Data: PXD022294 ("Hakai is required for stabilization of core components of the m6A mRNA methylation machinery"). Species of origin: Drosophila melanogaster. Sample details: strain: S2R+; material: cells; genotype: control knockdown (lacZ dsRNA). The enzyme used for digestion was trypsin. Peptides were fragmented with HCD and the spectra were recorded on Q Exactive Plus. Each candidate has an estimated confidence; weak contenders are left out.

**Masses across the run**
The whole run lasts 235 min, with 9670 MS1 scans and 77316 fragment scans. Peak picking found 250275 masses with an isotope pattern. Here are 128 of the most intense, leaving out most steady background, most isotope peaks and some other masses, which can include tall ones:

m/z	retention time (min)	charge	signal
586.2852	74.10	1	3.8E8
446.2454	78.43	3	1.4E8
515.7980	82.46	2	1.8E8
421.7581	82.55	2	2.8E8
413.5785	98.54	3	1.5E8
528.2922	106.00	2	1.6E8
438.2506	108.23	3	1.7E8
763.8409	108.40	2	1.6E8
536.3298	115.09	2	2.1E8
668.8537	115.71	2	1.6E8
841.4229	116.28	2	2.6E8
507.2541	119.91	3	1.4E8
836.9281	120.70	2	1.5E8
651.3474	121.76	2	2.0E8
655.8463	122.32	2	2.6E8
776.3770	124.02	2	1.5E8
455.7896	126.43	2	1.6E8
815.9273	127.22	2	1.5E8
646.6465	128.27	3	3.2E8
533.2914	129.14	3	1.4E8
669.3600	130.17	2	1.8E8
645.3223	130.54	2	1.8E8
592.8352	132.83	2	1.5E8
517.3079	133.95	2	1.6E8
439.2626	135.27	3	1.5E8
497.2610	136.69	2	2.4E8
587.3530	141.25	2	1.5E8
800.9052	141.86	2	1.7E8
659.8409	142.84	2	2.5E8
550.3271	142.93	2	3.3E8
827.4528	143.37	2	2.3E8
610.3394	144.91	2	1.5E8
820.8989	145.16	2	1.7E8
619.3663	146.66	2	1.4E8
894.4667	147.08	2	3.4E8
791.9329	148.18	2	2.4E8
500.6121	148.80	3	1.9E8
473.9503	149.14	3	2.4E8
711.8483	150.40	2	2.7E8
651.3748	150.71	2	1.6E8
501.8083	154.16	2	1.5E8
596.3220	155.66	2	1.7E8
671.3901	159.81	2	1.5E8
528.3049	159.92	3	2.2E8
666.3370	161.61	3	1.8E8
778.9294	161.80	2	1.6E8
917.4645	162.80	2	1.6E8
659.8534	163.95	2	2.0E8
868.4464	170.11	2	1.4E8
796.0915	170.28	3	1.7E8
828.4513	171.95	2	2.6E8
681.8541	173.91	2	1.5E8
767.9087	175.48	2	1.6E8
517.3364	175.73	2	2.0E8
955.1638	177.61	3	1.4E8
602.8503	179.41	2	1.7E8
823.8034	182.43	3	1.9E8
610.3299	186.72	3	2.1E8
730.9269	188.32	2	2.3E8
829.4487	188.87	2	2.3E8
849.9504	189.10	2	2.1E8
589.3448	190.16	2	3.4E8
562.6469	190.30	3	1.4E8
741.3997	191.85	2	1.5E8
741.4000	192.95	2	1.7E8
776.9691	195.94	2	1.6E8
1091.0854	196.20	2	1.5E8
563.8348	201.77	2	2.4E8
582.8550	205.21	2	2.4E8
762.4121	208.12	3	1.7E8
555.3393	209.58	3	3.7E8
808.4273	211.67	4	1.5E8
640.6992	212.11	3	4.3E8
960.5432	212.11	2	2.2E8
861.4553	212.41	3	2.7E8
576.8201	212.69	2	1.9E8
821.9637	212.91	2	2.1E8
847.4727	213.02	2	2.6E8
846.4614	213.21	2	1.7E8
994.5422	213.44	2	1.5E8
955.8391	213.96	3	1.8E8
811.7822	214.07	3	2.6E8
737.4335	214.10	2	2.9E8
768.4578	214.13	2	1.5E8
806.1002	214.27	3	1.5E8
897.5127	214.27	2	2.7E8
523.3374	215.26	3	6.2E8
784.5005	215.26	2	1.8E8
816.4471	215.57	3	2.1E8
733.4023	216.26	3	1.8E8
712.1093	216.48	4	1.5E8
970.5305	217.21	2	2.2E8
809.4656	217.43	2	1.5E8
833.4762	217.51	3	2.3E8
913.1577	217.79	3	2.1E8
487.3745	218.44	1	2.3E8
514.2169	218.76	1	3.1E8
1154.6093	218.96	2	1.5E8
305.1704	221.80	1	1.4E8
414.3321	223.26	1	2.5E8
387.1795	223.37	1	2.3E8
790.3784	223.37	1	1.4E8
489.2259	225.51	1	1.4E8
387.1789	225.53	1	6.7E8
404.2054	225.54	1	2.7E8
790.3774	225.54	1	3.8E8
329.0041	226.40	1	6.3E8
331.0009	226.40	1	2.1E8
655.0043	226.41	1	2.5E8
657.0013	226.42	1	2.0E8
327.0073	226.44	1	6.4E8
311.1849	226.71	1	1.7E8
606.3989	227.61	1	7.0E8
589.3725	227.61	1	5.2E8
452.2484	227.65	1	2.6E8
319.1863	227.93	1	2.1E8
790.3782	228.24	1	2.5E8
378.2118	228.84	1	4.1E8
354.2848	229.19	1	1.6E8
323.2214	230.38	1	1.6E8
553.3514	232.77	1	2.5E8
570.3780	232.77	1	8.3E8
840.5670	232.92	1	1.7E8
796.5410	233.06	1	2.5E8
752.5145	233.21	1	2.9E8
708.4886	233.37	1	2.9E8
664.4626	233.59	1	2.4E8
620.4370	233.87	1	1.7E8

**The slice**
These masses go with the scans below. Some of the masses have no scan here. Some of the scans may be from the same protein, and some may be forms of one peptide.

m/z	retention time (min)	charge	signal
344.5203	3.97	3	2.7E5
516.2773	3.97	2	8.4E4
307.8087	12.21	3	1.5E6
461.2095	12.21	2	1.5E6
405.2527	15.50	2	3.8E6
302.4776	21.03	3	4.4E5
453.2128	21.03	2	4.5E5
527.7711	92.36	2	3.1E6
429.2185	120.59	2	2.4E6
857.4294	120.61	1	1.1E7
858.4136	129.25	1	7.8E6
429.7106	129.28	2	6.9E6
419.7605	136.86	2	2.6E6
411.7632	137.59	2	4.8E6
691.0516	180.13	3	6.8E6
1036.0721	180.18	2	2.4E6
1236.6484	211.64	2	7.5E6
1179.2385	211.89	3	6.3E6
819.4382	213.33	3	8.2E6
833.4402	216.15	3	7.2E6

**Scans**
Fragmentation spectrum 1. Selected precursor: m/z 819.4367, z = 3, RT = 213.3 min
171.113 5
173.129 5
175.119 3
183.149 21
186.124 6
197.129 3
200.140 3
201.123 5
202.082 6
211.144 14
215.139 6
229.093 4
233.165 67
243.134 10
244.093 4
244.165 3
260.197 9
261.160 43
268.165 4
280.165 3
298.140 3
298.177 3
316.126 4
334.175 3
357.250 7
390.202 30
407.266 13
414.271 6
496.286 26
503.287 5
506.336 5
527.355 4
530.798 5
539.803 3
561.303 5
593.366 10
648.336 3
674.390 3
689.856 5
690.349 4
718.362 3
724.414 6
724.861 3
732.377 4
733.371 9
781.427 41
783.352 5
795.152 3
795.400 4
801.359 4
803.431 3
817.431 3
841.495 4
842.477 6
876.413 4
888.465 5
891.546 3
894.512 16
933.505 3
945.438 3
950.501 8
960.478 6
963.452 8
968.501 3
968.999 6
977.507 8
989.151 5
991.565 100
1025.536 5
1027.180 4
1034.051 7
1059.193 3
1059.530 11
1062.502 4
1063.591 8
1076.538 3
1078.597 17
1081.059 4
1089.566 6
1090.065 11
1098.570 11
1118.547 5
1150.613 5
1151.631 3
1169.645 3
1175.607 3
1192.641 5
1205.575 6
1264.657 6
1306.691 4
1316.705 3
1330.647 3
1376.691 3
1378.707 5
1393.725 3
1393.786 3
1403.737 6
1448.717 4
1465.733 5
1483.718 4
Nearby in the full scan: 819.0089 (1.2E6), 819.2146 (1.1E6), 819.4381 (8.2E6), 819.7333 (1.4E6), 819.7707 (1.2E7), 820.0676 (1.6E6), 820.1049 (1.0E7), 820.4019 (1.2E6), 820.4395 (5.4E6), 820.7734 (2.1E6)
Annotation:
- internal IG, 171.113
- internal LS-CO, 173.129
- internal PL-CO, 183.149
- internal GK, 186.124
- internal LS, 201.123
- internal SN, 202.082
- internal PL, 211.144
- internal LE-CO, 215.139
- internal NN, 229.093
- a2, 233.165
- internal LE, 243.134
- y2, 260.197
- b2, 261.160
- internal PLG, 268.165
- internal SPL-H2O, 280.165
- internal SPL, 298.177
- internal SNN, 316.126
- internal SVF, 334.175
- b3, 390.202
- y3, 407.266
- y9++, 496.286
- b4, 503.287
- y4, 506.336
- y10-H2O++, 530.798
- y10++, 539.803
- y5, 593.366
- b12++, 689.856
- y6, 724.414
- b13-NH3++, 724.861
- b13++, 733.371
- y7, 781.427
- y8, 894.512
- b8, 950.501
- y18-H2O++, 968.501
- y18-NH3++, 968.999
- y18++, 977.507
- y9, 991.565
- y19++, 1034.051
- b9, 1063.591
- y10, 1078.597
- y20-H2O++, 1089.566
- y20-H2O++ M+1, 1090.065
- y20++, 1098.570
- b10, 1150.613
- y11-NH3, 1175.607
- y11, 1192.641
- b11, 1264.657
- y12, 1306.691
- y13-NH3, 1376.691
- b12, 1378.707
- y13, 1393.725
- b13-NH3, 1448.717
- b13, 1465.733
Suggested sequence: FLEIGKFDLSNNSPLGMSVFLK
Conf.: almost certain
From: Fatty acid synthase (FASN1, B7Z001)

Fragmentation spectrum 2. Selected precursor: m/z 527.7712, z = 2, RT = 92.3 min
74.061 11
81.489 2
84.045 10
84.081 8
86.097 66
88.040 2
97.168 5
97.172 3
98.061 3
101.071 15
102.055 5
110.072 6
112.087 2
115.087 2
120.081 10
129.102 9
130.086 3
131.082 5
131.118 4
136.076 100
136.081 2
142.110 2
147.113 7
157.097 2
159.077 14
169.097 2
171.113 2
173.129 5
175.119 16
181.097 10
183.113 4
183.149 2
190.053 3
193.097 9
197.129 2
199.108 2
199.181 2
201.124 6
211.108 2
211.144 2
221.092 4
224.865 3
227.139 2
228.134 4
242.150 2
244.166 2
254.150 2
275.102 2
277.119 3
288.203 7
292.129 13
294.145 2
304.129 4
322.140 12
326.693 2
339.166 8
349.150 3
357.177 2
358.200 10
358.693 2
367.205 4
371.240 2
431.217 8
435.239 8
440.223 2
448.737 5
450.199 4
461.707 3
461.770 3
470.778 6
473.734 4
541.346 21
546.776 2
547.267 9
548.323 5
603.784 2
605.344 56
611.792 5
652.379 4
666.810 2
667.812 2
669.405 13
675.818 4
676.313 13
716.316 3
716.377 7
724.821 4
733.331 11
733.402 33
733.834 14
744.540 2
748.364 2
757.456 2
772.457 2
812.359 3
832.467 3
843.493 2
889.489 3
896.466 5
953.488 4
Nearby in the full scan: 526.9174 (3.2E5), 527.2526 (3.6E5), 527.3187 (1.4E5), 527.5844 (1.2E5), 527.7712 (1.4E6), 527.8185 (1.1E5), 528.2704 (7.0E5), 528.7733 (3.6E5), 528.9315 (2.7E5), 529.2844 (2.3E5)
Annotation:
- a1, 74.061
- imm. Q-NH3, 84.045
- imm. L/I, 86.097
- imm. Q, 101.071
- imm. R-NH3, 112.087
- a2, 131.082
- imm. Y, 136.076
- b2, 159.077
- internal GL, 171.113
- y1, 175.119
- internal GY-CO, 193.097
- internal GY, 221.092
- y2, 288.203
- internal YQ, 292.129
- a3, 294.145
- b3-H2O, 304.129
- b3, 322.140
- internal GYQ, 349.150
- y6-NH3++, 358.693
- y6++, 367.205
- y3-CH4SO, 371.240
- y3, 435.239
- y7-NH3++, 440.223
- y7++, 448.737
- b4, 450.199
- y5-CH4SO, 541.346
- y4, 548.323
- y5, 605.344
- y6-CH4SO, 669.405
- y6-NH3, 716.377
- y6, 733.402
- y7-CH4SO, 832.467
- y8-CH4SO, 889.489
- y7, 896.466
- y8, 953.488
Suggested sequence: TGYQGLM(ox)IR
Conf.: almost certain
From: Fatty acid synthase (FASN1, B7Z001)

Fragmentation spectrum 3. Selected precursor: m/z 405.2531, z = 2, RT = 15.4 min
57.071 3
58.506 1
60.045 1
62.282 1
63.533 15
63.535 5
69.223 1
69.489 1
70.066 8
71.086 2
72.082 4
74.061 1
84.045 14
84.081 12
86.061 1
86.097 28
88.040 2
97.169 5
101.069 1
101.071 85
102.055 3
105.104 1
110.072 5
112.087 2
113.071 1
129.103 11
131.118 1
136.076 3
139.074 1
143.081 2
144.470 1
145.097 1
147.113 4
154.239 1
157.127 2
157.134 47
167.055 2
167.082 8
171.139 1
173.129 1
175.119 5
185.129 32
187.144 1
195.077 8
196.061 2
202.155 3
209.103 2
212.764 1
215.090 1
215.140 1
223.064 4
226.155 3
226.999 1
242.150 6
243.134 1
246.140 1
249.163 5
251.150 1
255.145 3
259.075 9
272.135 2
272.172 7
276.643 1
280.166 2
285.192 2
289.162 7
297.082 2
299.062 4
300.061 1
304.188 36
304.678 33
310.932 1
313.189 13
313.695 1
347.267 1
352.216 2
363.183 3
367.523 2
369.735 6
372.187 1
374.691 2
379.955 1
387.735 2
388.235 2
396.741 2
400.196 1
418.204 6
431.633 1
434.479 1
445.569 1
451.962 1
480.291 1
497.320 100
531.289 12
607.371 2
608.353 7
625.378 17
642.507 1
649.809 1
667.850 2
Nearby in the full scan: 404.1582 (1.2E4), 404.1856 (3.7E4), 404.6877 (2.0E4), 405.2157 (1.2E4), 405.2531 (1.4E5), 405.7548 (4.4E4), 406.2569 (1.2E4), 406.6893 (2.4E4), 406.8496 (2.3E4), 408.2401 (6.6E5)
Annotation:
- imm. P, 70.066
- imm. Q-NH3, 84.045
- imm. K-NH3, 84.081
- imm. L/I, 86.097
- imm. Q, 101.071
- imm. R-NH3, 112.087
- a2, 157.134
- y1, 175.119
- b2, 185.129
- internal PK, 226.155
- internal LQ, 242.150
- y4++, 249.163
- y2-NH3, 255.145
- y2, 272.172
- a3, 285.192
- y5-NH3++, 304.678
- b3, 313.189
- y6++, 369.735
- parent-NH3++, 396.741
- y4-NH3, 480.291
- y4, 497.320
- y5-NH3, 608.353
- y5, 625.378
Suggested sequence: ALQPKPR
Conf.: about even
From: Fatty acid synthase (FASN1, B7Z001), if the peptide is right

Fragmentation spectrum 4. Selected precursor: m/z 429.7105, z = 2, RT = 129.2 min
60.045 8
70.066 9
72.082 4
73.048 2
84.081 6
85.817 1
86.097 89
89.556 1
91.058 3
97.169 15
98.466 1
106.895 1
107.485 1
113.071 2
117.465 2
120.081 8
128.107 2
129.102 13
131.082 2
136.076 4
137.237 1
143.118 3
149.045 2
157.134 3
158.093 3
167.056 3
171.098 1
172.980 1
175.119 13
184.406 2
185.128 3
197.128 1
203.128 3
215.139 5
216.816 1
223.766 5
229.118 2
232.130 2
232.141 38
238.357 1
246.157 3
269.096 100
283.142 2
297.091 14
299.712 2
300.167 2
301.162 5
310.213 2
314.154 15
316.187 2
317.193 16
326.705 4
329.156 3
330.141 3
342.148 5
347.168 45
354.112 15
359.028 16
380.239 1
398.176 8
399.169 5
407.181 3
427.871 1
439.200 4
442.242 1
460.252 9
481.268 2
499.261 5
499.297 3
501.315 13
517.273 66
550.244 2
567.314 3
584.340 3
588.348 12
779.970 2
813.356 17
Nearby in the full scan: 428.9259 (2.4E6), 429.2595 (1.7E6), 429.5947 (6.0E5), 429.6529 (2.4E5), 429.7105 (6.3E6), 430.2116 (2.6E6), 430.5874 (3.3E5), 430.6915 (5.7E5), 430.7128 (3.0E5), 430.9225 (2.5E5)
Annotation:
- imm. L/I, 86.097
- y1-NH3, 158.093
- y1, 175.119
- internal LN(deam), 229.118
- y2, 232.141
- a2, 314.154
- y3-H2O, 329.156
- y3-NH3, 330.141
- b2, 342.148
- y3, 347.168
- b3, 399.169
- y4-H2O, 442.242
- y4, 460.252
- y5, 517.273
Suggested sequence: C(nem)LGLN(deam)GR
Conf.: almost certain
From: Fatty acid synthase (FASN1, B7Z001)

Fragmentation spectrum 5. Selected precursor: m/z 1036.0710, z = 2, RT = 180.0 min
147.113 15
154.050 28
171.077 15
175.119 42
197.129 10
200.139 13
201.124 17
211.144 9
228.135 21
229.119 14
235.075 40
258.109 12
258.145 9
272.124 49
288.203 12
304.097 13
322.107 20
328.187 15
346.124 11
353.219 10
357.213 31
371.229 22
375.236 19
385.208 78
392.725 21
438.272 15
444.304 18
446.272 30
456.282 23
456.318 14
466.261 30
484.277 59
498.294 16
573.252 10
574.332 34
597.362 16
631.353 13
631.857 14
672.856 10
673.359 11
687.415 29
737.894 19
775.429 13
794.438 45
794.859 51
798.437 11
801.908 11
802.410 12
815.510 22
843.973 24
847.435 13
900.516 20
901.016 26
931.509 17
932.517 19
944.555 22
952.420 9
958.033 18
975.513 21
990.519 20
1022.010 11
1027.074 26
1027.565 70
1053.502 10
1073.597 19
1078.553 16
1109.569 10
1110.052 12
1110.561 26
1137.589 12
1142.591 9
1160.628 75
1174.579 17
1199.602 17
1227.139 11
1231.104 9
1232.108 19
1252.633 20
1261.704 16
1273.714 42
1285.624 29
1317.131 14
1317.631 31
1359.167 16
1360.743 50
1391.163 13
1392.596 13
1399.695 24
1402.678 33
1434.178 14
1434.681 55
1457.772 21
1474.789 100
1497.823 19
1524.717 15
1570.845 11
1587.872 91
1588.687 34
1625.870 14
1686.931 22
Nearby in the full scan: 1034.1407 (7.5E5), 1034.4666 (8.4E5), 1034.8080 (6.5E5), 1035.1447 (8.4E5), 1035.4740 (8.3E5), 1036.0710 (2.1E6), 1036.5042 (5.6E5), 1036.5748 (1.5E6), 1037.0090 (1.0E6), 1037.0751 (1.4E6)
Annotation:
- y1, 175.119
- internal LN-CO, 200.139
- internal SL, 201.124
- internal LN, 228.135
- internal DL, 229.119
- internal EK, 258.145
- b3, 272.124
- y2, 288.203
- internal VDL, 328.187
- internal SEE, 346.124
- internal EKL-H2O, 353.219
- a4, 357.213
- internal EKL, 371.229
- y3, 375.236
- b4, 385.208
- y4, 446.272
- a5, 456.282
- b5-H2O, 466.261
- b5, 484.277
- y5, 574.332
- b6, 597.362
- y6, 687.415
- y13++, 737.894
- y14++, 794.438
- b8, 798.437
- y7, 815.510
- y15++, 843.973
- y16++, 900.516
- y16++ M+1, 901.016
- y8, 944.555
- y17++, 958.033
- parent-H2O++, 1027.074
- parent-NH3++, 1027.565
- y9, 1073.597
- b11-NH3, 1110.561
- y10, 1160.628
- y11, 1273.714
- y12, 1360.743
- y13-NH3, 1457.772
- y13, 1474.789
- b14, 1497.823
- y14-NH3, 1570.845
- y14, 1587.872
- b15, 1625.870
- y15, 1686.931
Suggested sequence: GVDLVLNSLSEEKLQASIR
Conf.: almost certain
From: Fatty acid synthase (FASN1, B7Z001)

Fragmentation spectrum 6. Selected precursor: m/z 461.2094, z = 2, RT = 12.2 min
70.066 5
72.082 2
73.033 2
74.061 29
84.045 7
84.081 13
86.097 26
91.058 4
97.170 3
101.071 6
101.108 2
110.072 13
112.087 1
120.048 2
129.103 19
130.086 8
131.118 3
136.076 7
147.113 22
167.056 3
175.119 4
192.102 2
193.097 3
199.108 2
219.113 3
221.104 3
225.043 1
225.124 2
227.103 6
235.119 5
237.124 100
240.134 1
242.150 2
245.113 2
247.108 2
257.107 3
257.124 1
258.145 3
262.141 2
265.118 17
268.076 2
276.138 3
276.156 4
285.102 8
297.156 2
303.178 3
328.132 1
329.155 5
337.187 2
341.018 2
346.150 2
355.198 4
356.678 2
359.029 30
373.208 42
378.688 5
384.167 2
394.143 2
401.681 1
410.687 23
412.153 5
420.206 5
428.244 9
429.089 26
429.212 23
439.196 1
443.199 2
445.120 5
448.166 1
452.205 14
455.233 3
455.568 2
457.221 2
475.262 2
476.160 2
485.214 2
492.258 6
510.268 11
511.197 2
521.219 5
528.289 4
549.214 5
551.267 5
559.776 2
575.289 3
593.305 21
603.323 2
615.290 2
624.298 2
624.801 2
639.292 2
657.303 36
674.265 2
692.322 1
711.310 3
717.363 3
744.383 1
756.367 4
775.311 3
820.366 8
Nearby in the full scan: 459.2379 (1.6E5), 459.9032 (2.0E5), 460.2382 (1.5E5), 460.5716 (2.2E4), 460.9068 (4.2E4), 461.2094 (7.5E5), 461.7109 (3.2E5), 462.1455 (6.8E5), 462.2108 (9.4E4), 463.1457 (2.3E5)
Annotation:
- imm. P, 70.066
- a1, 74.061
- imm. E-H2O, 84.045
- imm. K-NH3, 84.081
- imm. K, 101.108
- imm. H, 110.072
- y1-H2O, 129.103
- y1-NH3, 130.086
- imm. Y, 136.076
- y1, 147.113
- internal PE-CO, 199.108
- internal PE, 227.103
- internal HP, 235.119
- a2, 237.124
- b2-H2O, 247.108
- internal M(ox)H-CO, 257.107
- y2-H2O, 258.145
- b2, 265.118
- y2, 276.156
- internal M(ox)H, 285.102
- y5-CH4SO++, 297.156
- y5++, 329.155
- y3-H2O, 355.198
- y3, 373.208
- y6-CH4SO++, 378.688
- b3-H2O, 394.143
- y6-H2O++, 401.681
- y6++, 410.687
- b3, 412.153
- parent-CH4SO++, 429.212
- internal YM(ox)H, 448.166
- parent-H2O++, 452.205
- b4-CH4SO, 485.214
- y4-H2O, 492.258
- y4, 510.268
- internal M(ox)HPE, 511.197
- a4, 521.219
- b4, 549.214
- y5-CH4SO, 593.305
- y5-H2O, 639.292
- y5, 657.303
- b6-CH4SO, 711.310
- y6-CH4SO, 756.367
- b6, 775.311
- y6, 820.366
Suggested sequence: TYM(ox)HPEK
Conf.: almost certain
From: Fatty acid synthase (FASN1, B7Z001)

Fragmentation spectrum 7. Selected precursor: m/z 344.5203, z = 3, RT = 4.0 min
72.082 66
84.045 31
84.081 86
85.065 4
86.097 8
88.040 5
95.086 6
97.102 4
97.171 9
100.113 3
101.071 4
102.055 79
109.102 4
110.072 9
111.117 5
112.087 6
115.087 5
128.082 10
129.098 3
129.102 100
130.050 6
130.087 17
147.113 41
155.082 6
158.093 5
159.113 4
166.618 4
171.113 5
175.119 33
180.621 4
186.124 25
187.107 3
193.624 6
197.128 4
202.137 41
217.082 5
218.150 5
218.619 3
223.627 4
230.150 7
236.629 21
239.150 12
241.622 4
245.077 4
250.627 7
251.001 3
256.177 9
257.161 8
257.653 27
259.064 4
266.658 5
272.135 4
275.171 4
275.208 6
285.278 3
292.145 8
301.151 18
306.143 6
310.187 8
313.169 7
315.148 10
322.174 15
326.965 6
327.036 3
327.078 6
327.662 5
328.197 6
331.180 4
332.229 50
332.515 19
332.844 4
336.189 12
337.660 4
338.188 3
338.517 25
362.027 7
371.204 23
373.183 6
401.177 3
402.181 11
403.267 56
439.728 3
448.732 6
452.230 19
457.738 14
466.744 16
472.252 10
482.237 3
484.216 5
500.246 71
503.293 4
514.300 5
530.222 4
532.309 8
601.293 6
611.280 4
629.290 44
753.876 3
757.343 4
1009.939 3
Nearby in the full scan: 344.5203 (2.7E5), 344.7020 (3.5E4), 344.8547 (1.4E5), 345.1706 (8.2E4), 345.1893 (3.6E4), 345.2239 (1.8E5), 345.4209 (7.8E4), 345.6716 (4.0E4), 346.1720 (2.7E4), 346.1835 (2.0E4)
Annotation:
- imm. V, 72.082
- imm. E-H2O, 84.045
- imm. K-NH3, 84.081
- imm. D, 88.040
- imm. E, 102.055
- imm. R-NH3, 112.087
- y1-H2O, 129.102
- y1-NH3, 130.087
- y1, 147.113
- y3++, 166.618
- internal GK, 186.124
- y4-NH3++, 193.624
- y4++, 202.137
- internal DE-CO, 217.082
- b2-NH3, 239.150
- b4-H2O++, 241.622
- internal DE, 245.077
- b4++, 250.627
- b2, 256.177
- internal AGK, 257.161
- y5-H2O++, 257.653
- y5++, 266.658
- internal RD, 272.135
- y2, 275.208
- b5-H2O++, 306.143
- b5++, 315.148
- y6-H2O++, 322.174
- y6++, 331.180
- y3, 332.229
- parent-H2O+++, 338.517
- b3, 371.204
- internal RDE, 401.177
- y4, 403.267
- y8-H2O++, 457.738
- y8++, 466.744
- a4, 472.252
- b4-H2O, 482.237
- b4, 500.246
- y5-H2O, 514.300
- internal RDEE, 530.222
- y5, 532.309
- a5, 601.293
- b5-H2O, 611.280
- b5, 629.290
- b7, 757.343
Suggested sequence: VRDEEAGKK
Conf.: almost certain
From: Fatty acid synthase (FASN1, B7Z001)

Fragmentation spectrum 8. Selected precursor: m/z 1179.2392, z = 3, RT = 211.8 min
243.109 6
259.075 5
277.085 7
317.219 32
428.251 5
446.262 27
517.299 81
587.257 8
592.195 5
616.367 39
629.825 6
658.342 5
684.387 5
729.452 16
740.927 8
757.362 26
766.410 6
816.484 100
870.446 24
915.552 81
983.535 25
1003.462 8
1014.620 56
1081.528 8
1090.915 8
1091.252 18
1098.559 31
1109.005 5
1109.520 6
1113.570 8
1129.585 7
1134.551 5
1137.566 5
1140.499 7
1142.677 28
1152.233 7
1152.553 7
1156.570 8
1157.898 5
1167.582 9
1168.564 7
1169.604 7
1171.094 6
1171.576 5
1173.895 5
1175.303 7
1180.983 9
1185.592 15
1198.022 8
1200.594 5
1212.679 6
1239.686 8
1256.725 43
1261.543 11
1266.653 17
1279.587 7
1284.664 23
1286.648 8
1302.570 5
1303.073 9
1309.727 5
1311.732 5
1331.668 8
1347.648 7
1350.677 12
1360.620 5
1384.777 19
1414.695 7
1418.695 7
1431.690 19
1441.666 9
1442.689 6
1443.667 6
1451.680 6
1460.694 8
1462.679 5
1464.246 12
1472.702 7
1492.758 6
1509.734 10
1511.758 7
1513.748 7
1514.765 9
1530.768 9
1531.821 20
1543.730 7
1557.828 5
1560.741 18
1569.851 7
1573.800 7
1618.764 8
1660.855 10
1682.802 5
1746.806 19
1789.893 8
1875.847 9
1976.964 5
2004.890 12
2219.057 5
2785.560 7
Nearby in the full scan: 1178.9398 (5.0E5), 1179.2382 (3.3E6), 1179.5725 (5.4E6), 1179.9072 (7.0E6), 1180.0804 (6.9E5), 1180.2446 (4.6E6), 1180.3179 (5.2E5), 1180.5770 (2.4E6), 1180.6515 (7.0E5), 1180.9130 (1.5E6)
Annotation:
- internal QN, 243.109
- internal M(ox)E-H2O, 259.075
- internal M(ox)E, 277.085
- y3, 317.219
- y4-H2O, 428.251
- y4, 446.262
- y5, 517.299
- b5, 587.257
- y6, 616.367
- y13-NH3++, 684.387
- y7, 729.452
- b7, 757.362
- y14++, 766.410
- y8, 816.484
- b8, 870.446
- y9, 915.552
- b9, 983.535
- y10, 1014.620
- b10-NH3, 1081.528
- b10, 1098.559
- b20++, 1140.499
- y11, 1142.677
- parent-CH4SO+++, 1157.898
- b11-H2O, 1167.582
- b11-NH3, 1168.564
- b11, 1185.592
- y12-NH3, 1239.686
- y12, 1256.725
- b22++, 1261.543
- b12-H2O, 1266.653
- b12, 1284.664
- b23-NH3++, 1302.570
- b23-NH3++ M+1, 1303.073
- b24++, 1360.620
- y13, 1384.777
- b13, 1431.690
- b26-H2O++, 1451.680
- y14, 1531.821
- b14, 1560.741
- y15, 1660.855
- b16-CH4SO, 1682.802
- b16, 1746.806
- y16, 1789.893
- b17, 1875.847
- b18, 2004.890
Suggested sequence: NTSFHGILLDSVM(ox)EGEEEM(ox)QNQVVSLVAEGIK
Conf.: almost certain
From: Fatty acid synthase (FASN1, B7Z001)

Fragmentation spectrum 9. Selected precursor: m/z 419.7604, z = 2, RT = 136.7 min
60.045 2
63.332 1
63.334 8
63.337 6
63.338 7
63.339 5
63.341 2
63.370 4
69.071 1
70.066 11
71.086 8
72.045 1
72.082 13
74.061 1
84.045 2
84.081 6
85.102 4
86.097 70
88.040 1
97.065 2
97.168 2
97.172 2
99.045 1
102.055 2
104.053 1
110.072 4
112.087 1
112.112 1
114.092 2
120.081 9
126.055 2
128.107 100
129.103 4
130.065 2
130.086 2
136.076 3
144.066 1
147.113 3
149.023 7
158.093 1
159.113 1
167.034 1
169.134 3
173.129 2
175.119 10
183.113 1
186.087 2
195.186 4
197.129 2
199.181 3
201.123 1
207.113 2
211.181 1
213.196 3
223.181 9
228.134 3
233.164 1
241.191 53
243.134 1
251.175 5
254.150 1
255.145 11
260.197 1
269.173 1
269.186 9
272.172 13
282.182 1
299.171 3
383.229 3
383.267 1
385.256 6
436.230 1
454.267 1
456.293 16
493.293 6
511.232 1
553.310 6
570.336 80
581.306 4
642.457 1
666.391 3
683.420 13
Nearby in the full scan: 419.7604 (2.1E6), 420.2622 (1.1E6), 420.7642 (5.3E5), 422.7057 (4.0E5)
Annotation:
- imm. P, 70.066
- imm. L/I, 86.097
- imm. R-NH3, 112.087
- a1, 128.107
- y1-NH3, 158.093
- y1, 175.119
- internal NA, 186.087
- internal IN, 228.134
- a2, 241.191
- b2-H2O, 251.175
- y2-NH3, 255.145
- b2, 269.186
- y2, 272.172
- internal AIP, 282.182
- internal INA, 299.171
- b3, 383.229
- y3, 385.256
- b4, 454.267
- y4, 456.293
- y5-NH3, 553.310
- y5, 570.336
- y6-NH3, 666.391
- y6, 683.420
Suggested sequence: (ac)-LINAIPR
Conf.: highly likely
From: Fatty acid synthase (FASN1, B7Z001)

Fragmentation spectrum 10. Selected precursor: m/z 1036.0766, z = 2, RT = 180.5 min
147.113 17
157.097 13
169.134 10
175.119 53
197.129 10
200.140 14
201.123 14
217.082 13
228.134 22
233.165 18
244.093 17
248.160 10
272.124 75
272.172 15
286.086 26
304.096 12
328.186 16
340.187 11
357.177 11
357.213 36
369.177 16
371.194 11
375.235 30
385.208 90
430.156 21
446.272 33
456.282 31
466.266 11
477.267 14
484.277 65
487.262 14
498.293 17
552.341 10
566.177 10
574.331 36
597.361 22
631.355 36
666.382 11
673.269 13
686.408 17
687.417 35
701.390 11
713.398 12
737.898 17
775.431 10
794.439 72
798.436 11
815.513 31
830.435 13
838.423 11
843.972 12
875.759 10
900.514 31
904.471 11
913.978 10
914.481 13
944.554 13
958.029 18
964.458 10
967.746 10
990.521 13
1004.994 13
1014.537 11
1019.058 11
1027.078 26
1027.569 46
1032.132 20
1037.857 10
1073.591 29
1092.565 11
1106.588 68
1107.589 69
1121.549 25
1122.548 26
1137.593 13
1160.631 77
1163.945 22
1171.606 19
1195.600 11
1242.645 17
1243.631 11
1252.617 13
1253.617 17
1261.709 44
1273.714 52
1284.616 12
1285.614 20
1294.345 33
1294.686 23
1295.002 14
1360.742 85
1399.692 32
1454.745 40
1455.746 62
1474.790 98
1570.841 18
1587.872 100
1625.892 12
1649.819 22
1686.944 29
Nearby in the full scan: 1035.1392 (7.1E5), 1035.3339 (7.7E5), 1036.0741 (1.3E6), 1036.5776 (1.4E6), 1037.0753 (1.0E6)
Same precursor as scan 5 and at about the same time. Recurring here: scan 5's y13, y13++, y14, y14++, y15, y15++, y16++ and y17++.
Annotation:
- b2, 157.097
- y1, 175.119
- internal LN-CO, 200.140
- internal SL, 201.123
- internal SE, 217.082
- internal LN, 228.134
- b3, 272.124
- internal VDL, 328.186
- a4, 357.213
- y3, 375.235
- b4, 385.208
- y4, 446.272
- a5, 456.282
- b5-H2O, 466.266
- b5, 484.277
- y5, 574.331
- b6, 597.361
- y6, 687.417
- y13++, 737.898
- y14++, 794.439
- b8, 798.436
- y7, 815.513
- y15++, 843.972
- y16++, 900.514
- y8, 944.554
- y17++, 958.029
- parent-H2O++, 1027.078
- parent-NH3++, 1027.569
- y9, 1073.591
- y10, 1160.631
- y11, 1273.714
- y12, 1360.742
- y13, 1474.790
- y14-NH3, 1570.841
- y14, 1587.872
- y15, 1686.944
Suggested sequence: GVDLVLNSLSEEKLQASIR
Conf.: almost certain
From: Fatty acid synthase (FASN1, B7Z001)

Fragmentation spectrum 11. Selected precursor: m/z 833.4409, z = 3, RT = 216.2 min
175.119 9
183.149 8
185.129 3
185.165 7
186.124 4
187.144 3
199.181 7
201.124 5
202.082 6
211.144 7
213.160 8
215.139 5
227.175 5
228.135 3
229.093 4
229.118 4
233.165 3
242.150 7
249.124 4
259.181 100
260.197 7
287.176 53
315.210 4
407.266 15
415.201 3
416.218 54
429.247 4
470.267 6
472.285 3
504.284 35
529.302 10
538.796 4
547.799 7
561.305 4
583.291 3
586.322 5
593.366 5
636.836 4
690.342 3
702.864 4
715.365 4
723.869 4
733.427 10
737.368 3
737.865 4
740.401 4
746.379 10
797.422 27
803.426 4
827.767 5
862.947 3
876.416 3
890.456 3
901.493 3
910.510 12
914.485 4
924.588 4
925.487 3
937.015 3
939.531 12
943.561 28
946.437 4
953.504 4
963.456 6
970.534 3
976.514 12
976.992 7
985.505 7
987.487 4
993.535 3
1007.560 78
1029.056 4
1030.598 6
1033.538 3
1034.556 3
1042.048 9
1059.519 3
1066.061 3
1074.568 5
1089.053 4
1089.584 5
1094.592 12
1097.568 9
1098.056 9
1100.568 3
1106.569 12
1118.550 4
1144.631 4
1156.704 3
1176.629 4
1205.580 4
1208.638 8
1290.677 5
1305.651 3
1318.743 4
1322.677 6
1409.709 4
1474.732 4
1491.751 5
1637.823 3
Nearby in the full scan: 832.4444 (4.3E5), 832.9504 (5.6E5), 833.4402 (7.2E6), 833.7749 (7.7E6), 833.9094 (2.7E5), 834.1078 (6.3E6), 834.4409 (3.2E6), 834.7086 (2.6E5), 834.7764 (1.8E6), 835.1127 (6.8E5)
Relative to scan 1, this peptide measures about 42.01 Da heavier. Shared peaks include that scan's y2, y3 and y5.
Annotation:
- internal PL-CO, 183.149
- internal GK, 186.124
- internal LS, 201.124
- internal SN, 202.082
- internal PL, 211.144
- internal NN, 229.093
- internal DL, 229.118
- a2, 259.181
- y2, 260.197
- b2, 287.176
- y3, 407.266
- internal PLGM(ox), 415.201
- b3, 416.218
- y9-CH4SO++, 472.285
- y9++, 504.284
- b4, 529.302
- y10-H2O++, 538.796
- y10++, 547.799
- b5, 586.322
- y5, 593.366
- b11-H2O++, 636.836
- b12++, 702.864
- y7-CH4SO, 733.427
- b13-H2O++, 737.368
- b13-NH3++, 737.865
- y6, 740.401
- b13++, 746.379
- y7, 797.422
- parent-NH3+++, 827.767
- y8, 910.510
- y9-CH4SO, 943.561
- y18-CH4SO++, 953.504
- b8, 976.514
- y18-NH3++, 976.992
- y18++, 985.505
- y9, 1007.560
- y10-CH4SO, 1030.598
- y19-NH3++, 1033.538
- y19++, 1042.048
- y20-CH4SO++, 1074.568
- y10, 1094.592
- y20-H2O++, 1097.568
- y20-NH3++, 1098.056
- y20++, 1106.569
- y11-CH4SO, 1144.631
- b10, 1176.629
- y11, 1208.638
- b11, 1290.677
- y12-NH3, 1305.651
- y12, 1322.677
- y13, 1409.709
- b13-NH3, 1474.732
- b13, 1491.751
- y15, 1637.823
Suggested sequence: (+26)-FLEIGKFDLSNNSPLGM(ox)SVFLK
Conf.: highly likely
From: Fatty acid synthase (FASN1, B7Z001)

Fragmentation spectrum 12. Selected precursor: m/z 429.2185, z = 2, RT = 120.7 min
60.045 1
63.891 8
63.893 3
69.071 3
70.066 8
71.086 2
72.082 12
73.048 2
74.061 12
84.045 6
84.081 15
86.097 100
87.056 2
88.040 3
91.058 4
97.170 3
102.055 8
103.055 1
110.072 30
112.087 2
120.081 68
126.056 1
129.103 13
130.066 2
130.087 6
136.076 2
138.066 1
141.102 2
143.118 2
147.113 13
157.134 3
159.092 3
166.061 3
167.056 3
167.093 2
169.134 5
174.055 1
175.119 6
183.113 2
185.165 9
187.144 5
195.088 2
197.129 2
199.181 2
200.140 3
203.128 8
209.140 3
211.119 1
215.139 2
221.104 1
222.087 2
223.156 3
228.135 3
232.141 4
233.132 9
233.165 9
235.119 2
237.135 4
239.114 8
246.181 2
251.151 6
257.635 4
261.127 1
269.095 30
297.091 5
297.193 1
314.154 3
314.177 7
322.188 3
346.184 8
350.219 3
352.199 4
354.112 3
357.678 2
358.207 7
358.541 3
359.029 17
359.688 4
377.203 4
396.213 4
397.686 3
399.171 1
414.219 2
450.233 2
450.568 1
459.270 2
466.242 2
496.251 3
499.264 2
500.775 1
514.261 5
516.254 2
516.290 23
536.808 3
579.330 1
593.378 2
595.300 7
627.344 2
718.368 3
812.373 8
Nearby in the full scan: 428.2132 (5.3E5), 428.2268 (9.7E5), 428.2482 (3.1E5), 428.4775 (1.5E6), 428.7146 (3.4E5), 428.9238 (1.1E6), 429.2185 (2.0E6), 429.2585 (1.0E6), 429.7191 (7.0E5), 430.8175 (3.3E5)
Against scan 4, this peptide measures about 0.98 Da lighter. The peaks in common include that scan's b3, y1 and y2. Shifted by that mass: that scan's y3 to 346.184, y4 to 459.270, y5 to 516.290.
Annotation:
- imm. L/I, 86.097
- imm. N, 87.056
- imm. R-NH3, 112.087
- y1, 175.119
- y2, 232.141
- a2, 314.154
- y3, 346.184
- b3, 399.171
- y4, 459.270
- y5-NH3, 499.264
- y5, 516.290
Suggested sequence: C(nem)LGLNGR
Conf.: highly likely
From: Fatty acid synthase (FASN1, B7Z001)

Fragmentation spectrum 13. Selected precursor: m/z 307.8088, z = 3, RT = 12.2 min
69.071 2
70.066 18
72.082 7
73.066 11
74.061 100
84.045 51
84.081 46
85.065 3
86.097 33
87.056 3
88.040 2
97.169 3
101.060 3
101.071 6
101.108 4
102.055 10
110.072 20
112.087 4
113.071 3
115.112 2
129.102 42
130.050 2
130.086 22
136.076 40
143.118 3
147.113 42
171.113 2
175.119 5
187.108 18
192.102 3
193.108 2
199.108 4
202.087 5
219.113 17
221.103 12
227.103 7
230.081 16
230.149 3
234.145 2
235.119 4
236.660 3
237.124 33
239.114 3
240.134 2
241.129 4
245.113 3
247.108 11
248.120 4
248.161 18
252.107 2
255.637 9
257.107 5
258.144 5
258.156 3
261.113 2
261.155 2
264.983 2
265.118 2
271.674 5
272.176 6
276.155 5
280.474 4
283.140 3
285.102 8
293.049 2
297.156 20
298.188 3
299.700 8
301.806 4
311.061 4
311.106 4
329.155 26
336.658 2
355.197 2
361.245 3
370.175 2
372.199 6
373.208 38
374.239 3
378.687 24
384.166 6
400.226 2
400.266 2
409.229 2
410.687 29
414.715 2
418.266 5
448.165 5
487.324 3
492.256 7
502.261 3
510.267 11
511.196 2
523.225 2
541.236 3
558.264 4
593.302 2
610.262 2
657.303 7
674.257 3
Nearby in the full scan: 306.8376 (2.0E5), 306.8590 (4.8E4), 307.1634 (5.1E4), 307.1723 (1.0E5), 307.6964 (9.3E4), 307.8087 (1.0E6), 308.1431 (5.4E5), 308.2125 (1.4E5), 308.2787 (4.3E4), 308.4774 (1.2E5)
The same neutral mass as scan 6, at another charge and at about the same time. Recurring here: scan 6's b2, y1, y2, y3, y4, y5, y5++ and y6++.
Annotation:
- imm. P, 70.066
- y1++, 74.061
- imm. E-H2O, 84.045
- imm. K-NH3, 84.081
- imm. K, 101.108
- imm. E, 102.055
- imm. H, 110.072
- y1-H2O, 129.102
- y1-NH3, 130.086
- imm. Y, 136.076
- y1, 147.113
- y3++, 187.108
- internal PE-CO, 199.108
- internal PE, 227.103
- internal HP, 235.119
- a2, 237.124
- b2-H2O, 247.108
- y4++, 255.637
- internal M(ox)H-CO, 257.107
- y2-H2O, 258.144
- b2, 265.118
- y2, 276.155
- internal M(ox)H, 285.102
- y5-CH4SO++, 297.156
- parent-H2O+++, 301.806
- internal YM(ox), 311.106
- y5++, 329.155
- y3-H2O, 355.197
- y3, 373.208
- y6-CH4SO++, 378.687
- y6++, 410.687
- internal YM(ox)H, 448.165
- y4-H2O, 492.256
- y4, 510.267
- internal M(ox)HPE, 511.196
- y5-CH4SO, 593.302
- y5, 657.303
Suggested sequence: TYM(ox)HPEK
Conf.: almost certain
From: Fatty acid synthase (FASN1, B7Z001)
Apparently also in the isolation window: TRNEGLTK, 3+, precursor 306.84. Ions: y2 248.161, b2 258.156, y3 361.245, b3 372.199, y4 418.266, b5 558.264

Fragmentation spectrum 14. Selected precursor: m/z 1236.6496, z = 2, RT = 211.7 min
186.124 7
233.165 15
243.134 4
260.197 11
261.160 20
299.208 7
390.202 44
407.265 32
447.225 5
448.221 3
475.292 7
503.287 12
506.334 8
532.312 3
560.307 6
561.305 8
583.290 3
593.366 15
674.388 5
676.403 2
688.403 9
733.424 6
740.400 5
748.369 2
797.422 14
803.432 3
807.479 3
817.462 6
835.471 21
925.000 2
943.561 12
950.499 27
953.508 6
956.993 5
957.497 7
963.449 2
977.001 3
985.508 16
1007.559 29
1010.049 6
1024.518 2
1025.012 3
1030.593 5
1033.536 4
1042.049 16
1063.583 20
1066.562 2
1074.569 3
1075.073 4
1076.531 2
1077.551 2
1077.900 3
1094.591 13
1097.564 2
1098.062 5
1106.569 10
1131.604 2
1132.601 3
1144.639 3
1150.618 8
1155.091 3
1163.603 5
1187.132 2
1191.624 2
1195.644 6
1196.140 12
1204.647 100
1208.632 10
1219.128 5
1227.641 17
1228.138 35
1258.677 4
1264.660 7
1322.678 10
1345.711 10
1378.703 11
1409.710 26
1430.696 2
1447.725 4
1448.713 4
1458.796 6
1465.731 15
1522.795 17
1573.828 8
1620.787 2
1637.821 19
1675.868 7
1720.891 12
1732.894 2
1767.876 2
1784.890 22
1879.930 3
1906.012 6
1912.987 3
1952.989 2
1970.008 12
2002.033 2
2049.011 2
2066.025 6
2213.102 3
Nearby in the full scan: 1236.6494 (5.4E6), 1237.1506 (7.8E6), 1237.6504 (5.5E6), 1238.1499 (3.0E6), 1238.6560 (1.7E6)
Compared with scan 1, the neutral mass is about 16.00 Da heavier. Shared peaks include scan 1's b10, b11, b12, b13, y2, y3, y4 and y5. Moved by the same mass: that scan's y6 to 740.400, y7 to 797.422, y9 to 1007.559, y10 to 1094.591, y11 to 1208.632.
Annotation:
- internal GK, 186.124
- a2, 233.165
- internal LE, 243.134
- y2, 260.197
- b2, 261.160
- internal IGK, 299.208
- b3, 390.202
- y3, 407.265
- internal GKFD, 448.221
- a4, 475.292
- b4, 503.287
- y4, 506.334
- a5, 532.312
- b5, 560.307
- y5, 593.366
- y6-CH4SO, 676.403
- b6, 688.403
- y7-CH4SO, 733.424
- y6, 740.400
- y7, 797.422
- a7, 807.479
- b7-H2O, 817.462
- b7, 835.471
- y17-CH4SO++, 925.000
- y9-CH4SO, 943.561
- b8, 950.499
- y18-CH4SO++, 953.508
- y17++, 956.993
- y17++ M+1, 957.497
- y18-NH3++, 977.001
- y18++, 985.508
- y9, 1007.559
- y19-CH4SO++, 1010.049
- b19-H2O++, 1024.518
- b19-NH3++, 1025.012
- y10-CH4SO, 1030.593
- y19++, 1042.049
- b9, 1063.583
- y20-CH4SO++, 1074.569
- y20-CH4SO++ M+1, 1075.073
- y10, 1094.591
- y20-H2O++, 1097.564
- y20-H2O++ M+1, 1098.062
- y20++, 1106.569
- b10-H2O, 1132.601
- y11-CH4SO, 1144.639
- b10, 1150.618
- b21-NH3++, 1155.091
- b21++, 1163.603
- parent-CH4SO++, 1204.647
- y11, 1208.632
- parent-H2O++, 1227.641
- parent-NH3++, 1228.138
- y12-CH4SO, 1258.677
- b11, 1264.660
- y12, 1322.678
- y13-CH4SO, 1345.711
- b12, 1378.703
- y13, 1409.710
- b13-H2O, 1447.725
- b13-NH3, 1448.713
- y14-CH4SO, 1458.796
- b13, 1465.731
- y14, 1522.795
- y15-CH4SO, 1573.828
- y15-NH3, 1620.787
- y15, 1637.821
- b15, 1675.868
- y16-CH4SO, 1720.891
- b16, 1732.894
- y16-NH3, 1767.876
- y16, 1784.890
- b17, 1879.930
- y18-CH4SO, 1906.012
- y17, 1912.987
- y18-NH3, 1952.989
- y18, 1970.008
- b19-CH4SO, 2002.033
- b19-NH3, 2049.011
- b19, 2066.025
- b20, 2213.102
Suggested sequence: FLEIGKFDLSNNSPLGM(ox)SVFLK
Conf.: almost certain
From: Fatty acid synthase (FASN1, B7Z001)

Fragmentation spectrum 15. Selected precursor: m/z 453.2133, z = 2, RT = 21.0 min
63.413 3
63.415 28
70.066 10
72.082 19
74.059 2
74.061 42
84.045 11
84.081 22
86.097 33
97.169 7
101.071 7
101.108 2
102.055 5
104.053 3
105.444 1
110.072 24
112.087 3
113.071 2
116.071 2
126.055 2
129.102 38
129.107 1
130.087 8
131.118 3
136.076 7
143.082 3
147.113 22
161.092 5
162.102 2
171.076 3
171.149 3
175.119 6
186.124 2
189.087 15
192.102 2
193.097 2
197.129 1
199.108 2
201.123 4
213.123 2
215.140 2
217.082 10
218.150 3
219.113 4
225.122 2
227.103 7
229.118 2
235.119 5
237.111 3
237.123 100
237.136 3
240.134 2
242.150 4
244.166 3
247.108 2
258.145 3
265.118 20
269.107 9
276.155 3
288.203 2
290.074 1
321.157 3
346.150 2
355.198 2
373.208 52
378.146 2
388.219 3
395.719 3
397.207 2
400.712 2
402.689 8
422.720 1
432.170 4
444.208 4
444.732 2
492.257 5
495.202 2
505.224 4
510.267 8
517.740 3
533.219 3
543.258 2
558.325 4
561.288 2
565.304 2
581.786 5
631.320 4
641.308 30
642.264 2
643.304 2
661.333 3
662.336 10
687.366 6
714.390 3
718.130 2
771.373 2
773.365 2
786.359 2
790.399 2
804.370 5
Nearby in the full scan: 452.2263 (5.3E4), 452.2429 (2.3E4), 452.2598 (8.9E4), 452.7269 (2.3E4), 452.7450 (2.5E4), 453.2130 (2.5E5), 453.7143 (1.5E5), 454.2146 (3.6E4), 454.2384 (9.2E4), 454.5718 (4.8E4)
Compared with scan 6, this peptide measures about 15.99 Da lighter. Recurring here: scan 6's b2, y1, y2, y3 and y4. Moved by the same mass, divided by the ion's charge: scan 6's b4 to 533.219, y5 to 641.308, y5++ to 321.157, y6 to 804.370, y6++ to 402.689.
Annotation:
- imm. P, 70.066
- a1, 74.061
- imm. E-H2O, 84.045
- imm. K-NH3, 84.081
- imm. K, 101.108
- imm. E, 102.055
- imm. M, 104.053
- imm. H, 110.072
- y1-H2O, 129.102
- y1-NH3, 130.087
- imm. Y, 136.076
- y1, 147.113
- internal PE-CO, 199.108
- internal PE, 227.103
- internal HP, 235.119
- a2, 237.123
- b2-H2O, 247.108
- y2-H2O, 258.145
- b2, 265.118
- internal MH, 269.107
- y2, 276.155
- y5++, 321.157
- y3-H2O, 355.198
- y3, 373.208
- b3-H2O, 378.146
- y6++, 402.689
- internal YMH, 432.170
- parent-H2O++, 444.208
- y4-H2O, 492.257
- internal MHPE, 495.202
- a4, 505.224
- y4, 510.267
- b4, 533.219
- y5, 641.308
- y6-H2O, 786.359
- y6, 804.370
Suggested sequence: TYMHPEK
Conf.: almost certain
From: Fatty acid synthase (FASN1, B7Z001)

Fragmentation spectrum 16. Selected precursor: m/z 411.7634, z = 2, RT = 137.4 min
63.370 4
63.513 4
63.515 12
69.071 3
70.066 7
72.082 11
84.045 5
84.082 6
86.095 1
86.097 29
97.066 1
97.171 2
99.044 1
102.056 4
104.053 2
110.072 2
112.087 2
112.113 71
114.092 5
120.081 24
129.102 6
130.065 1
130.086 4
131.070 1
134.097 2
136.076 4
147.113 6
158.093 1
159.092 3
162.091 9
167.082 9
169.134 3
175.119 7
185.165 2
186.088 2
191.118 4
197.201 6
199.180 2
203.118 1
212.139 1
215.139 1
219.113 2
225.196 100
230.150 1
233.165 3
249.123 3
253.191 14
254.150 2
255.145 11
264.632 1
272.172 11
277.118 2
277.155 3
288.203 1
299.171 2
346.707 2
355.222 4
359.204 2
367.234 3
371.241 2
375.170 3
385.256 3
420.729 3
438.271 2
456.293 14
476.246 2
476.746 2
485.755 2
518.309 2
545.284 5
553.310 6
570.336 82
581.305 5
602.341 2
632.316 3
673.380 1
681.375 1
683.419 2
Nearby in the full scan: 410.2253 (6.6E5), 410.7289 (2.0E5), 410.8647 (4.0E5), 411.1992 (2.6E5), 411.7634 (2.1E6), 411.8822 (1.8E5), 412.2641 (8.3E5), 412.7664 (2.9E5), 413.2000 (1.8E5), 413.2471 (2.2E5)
Relative to scan 9, this peptide measures about 15.99 Da lighter. Shared peaks include that scan's y1, y2, y3, y4, y5 and y6. Moved by the same mass: scan 9's b2 to 253.191, b3 to 367.234, b4 to 438.271.
Annotation:
- imm. P, 70.066
- imm. L/I, 86.097
- imm. R-NH3, 112.087
- a1, 112.113
- y1-NH3, 158.093
- y1, 175.119
- internal NA, 186.088
- a2, 225.196
- b2, 253.191
- y2-NH3, 255.145
- y2, 272.172
- y5-NH3++, 277.155
- internal INA, 299.171
- b3, 367.234
- y3, 385.256
- b4, 438.271
- y4, 456.293
- y5-NH3, 553.310
- y5, 570.336
- y6, 683.419
Suggested sequence: (+26)-LINAIPR
Conf.: highly likely
From: Fatty acid synthase (FASN1, B7Z001)

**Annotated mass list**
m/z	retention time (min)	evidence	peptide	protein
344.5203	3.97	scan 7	VRDEEAGKK	FASN1
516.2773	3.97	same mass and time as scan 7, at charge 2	VRDEEAGKK	FASN1
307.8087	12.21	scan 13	TYM(ox)HPEK	FASN1
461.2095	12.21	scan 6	TYM(ox)HPEK	FASN1
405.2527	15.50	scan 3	ALQPKPR (uncertain)	FASN1, if the peptide is right
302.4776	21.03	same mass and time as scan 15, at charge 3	TYMHPEK	FASN1
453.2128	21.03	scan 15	TYMHPEK	FASN1
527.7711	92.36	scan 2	TGYQGLM(ox)IR	FASN1
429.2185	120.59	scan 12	C(nem)LGLNGR	FASN1
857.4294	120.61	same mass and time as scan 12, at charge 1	C(nem)LGLNGR	FASN1
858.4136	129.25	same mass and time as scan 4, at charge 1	C(nem)LGLN(deam)GR	FASN1
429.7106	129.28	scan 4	C(nem)LGLN(deam)GR	FASN1
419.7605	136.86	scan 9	(ac)-LINAIPR	FASN1
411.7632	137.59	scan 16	(+26)-LINAIPR	FASN1
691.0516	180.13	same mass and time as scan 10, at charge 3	GVDLVLNSLSEEKLQASIR	FASN1
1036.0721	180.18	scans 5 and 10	GVDLVLNSLSEEKLQASIR	FASN1
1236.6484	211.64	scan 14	FLEIGKFDLSNNSPLGM(ox)SVFLK	FASN1
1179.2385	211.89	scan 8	NTSFHGILLDSVM(ox)EGEEEM(ox)QNQVVSLVAEGIK	FASN1
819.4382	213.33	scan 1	FLEIGKFDLSNNSPLGMSVFLK	FASN1
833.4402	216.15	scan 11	(+26)-FLEIGKFDLSNNSPLGM(ox)SVFLK	FASN1

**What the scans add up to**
- Scans 1, 2, 4, 5, 6, 7, 8, 9, 10, 11, 12, 13, 14, 15 and 16: 8 peptides of Fatty acid synthase (FASN1, B7Z001). These scans cover residues 1769-1848, 1885-1893, 1901-1914 and 1951-1959 of its 2540 residues. Scan 3 may belong here too.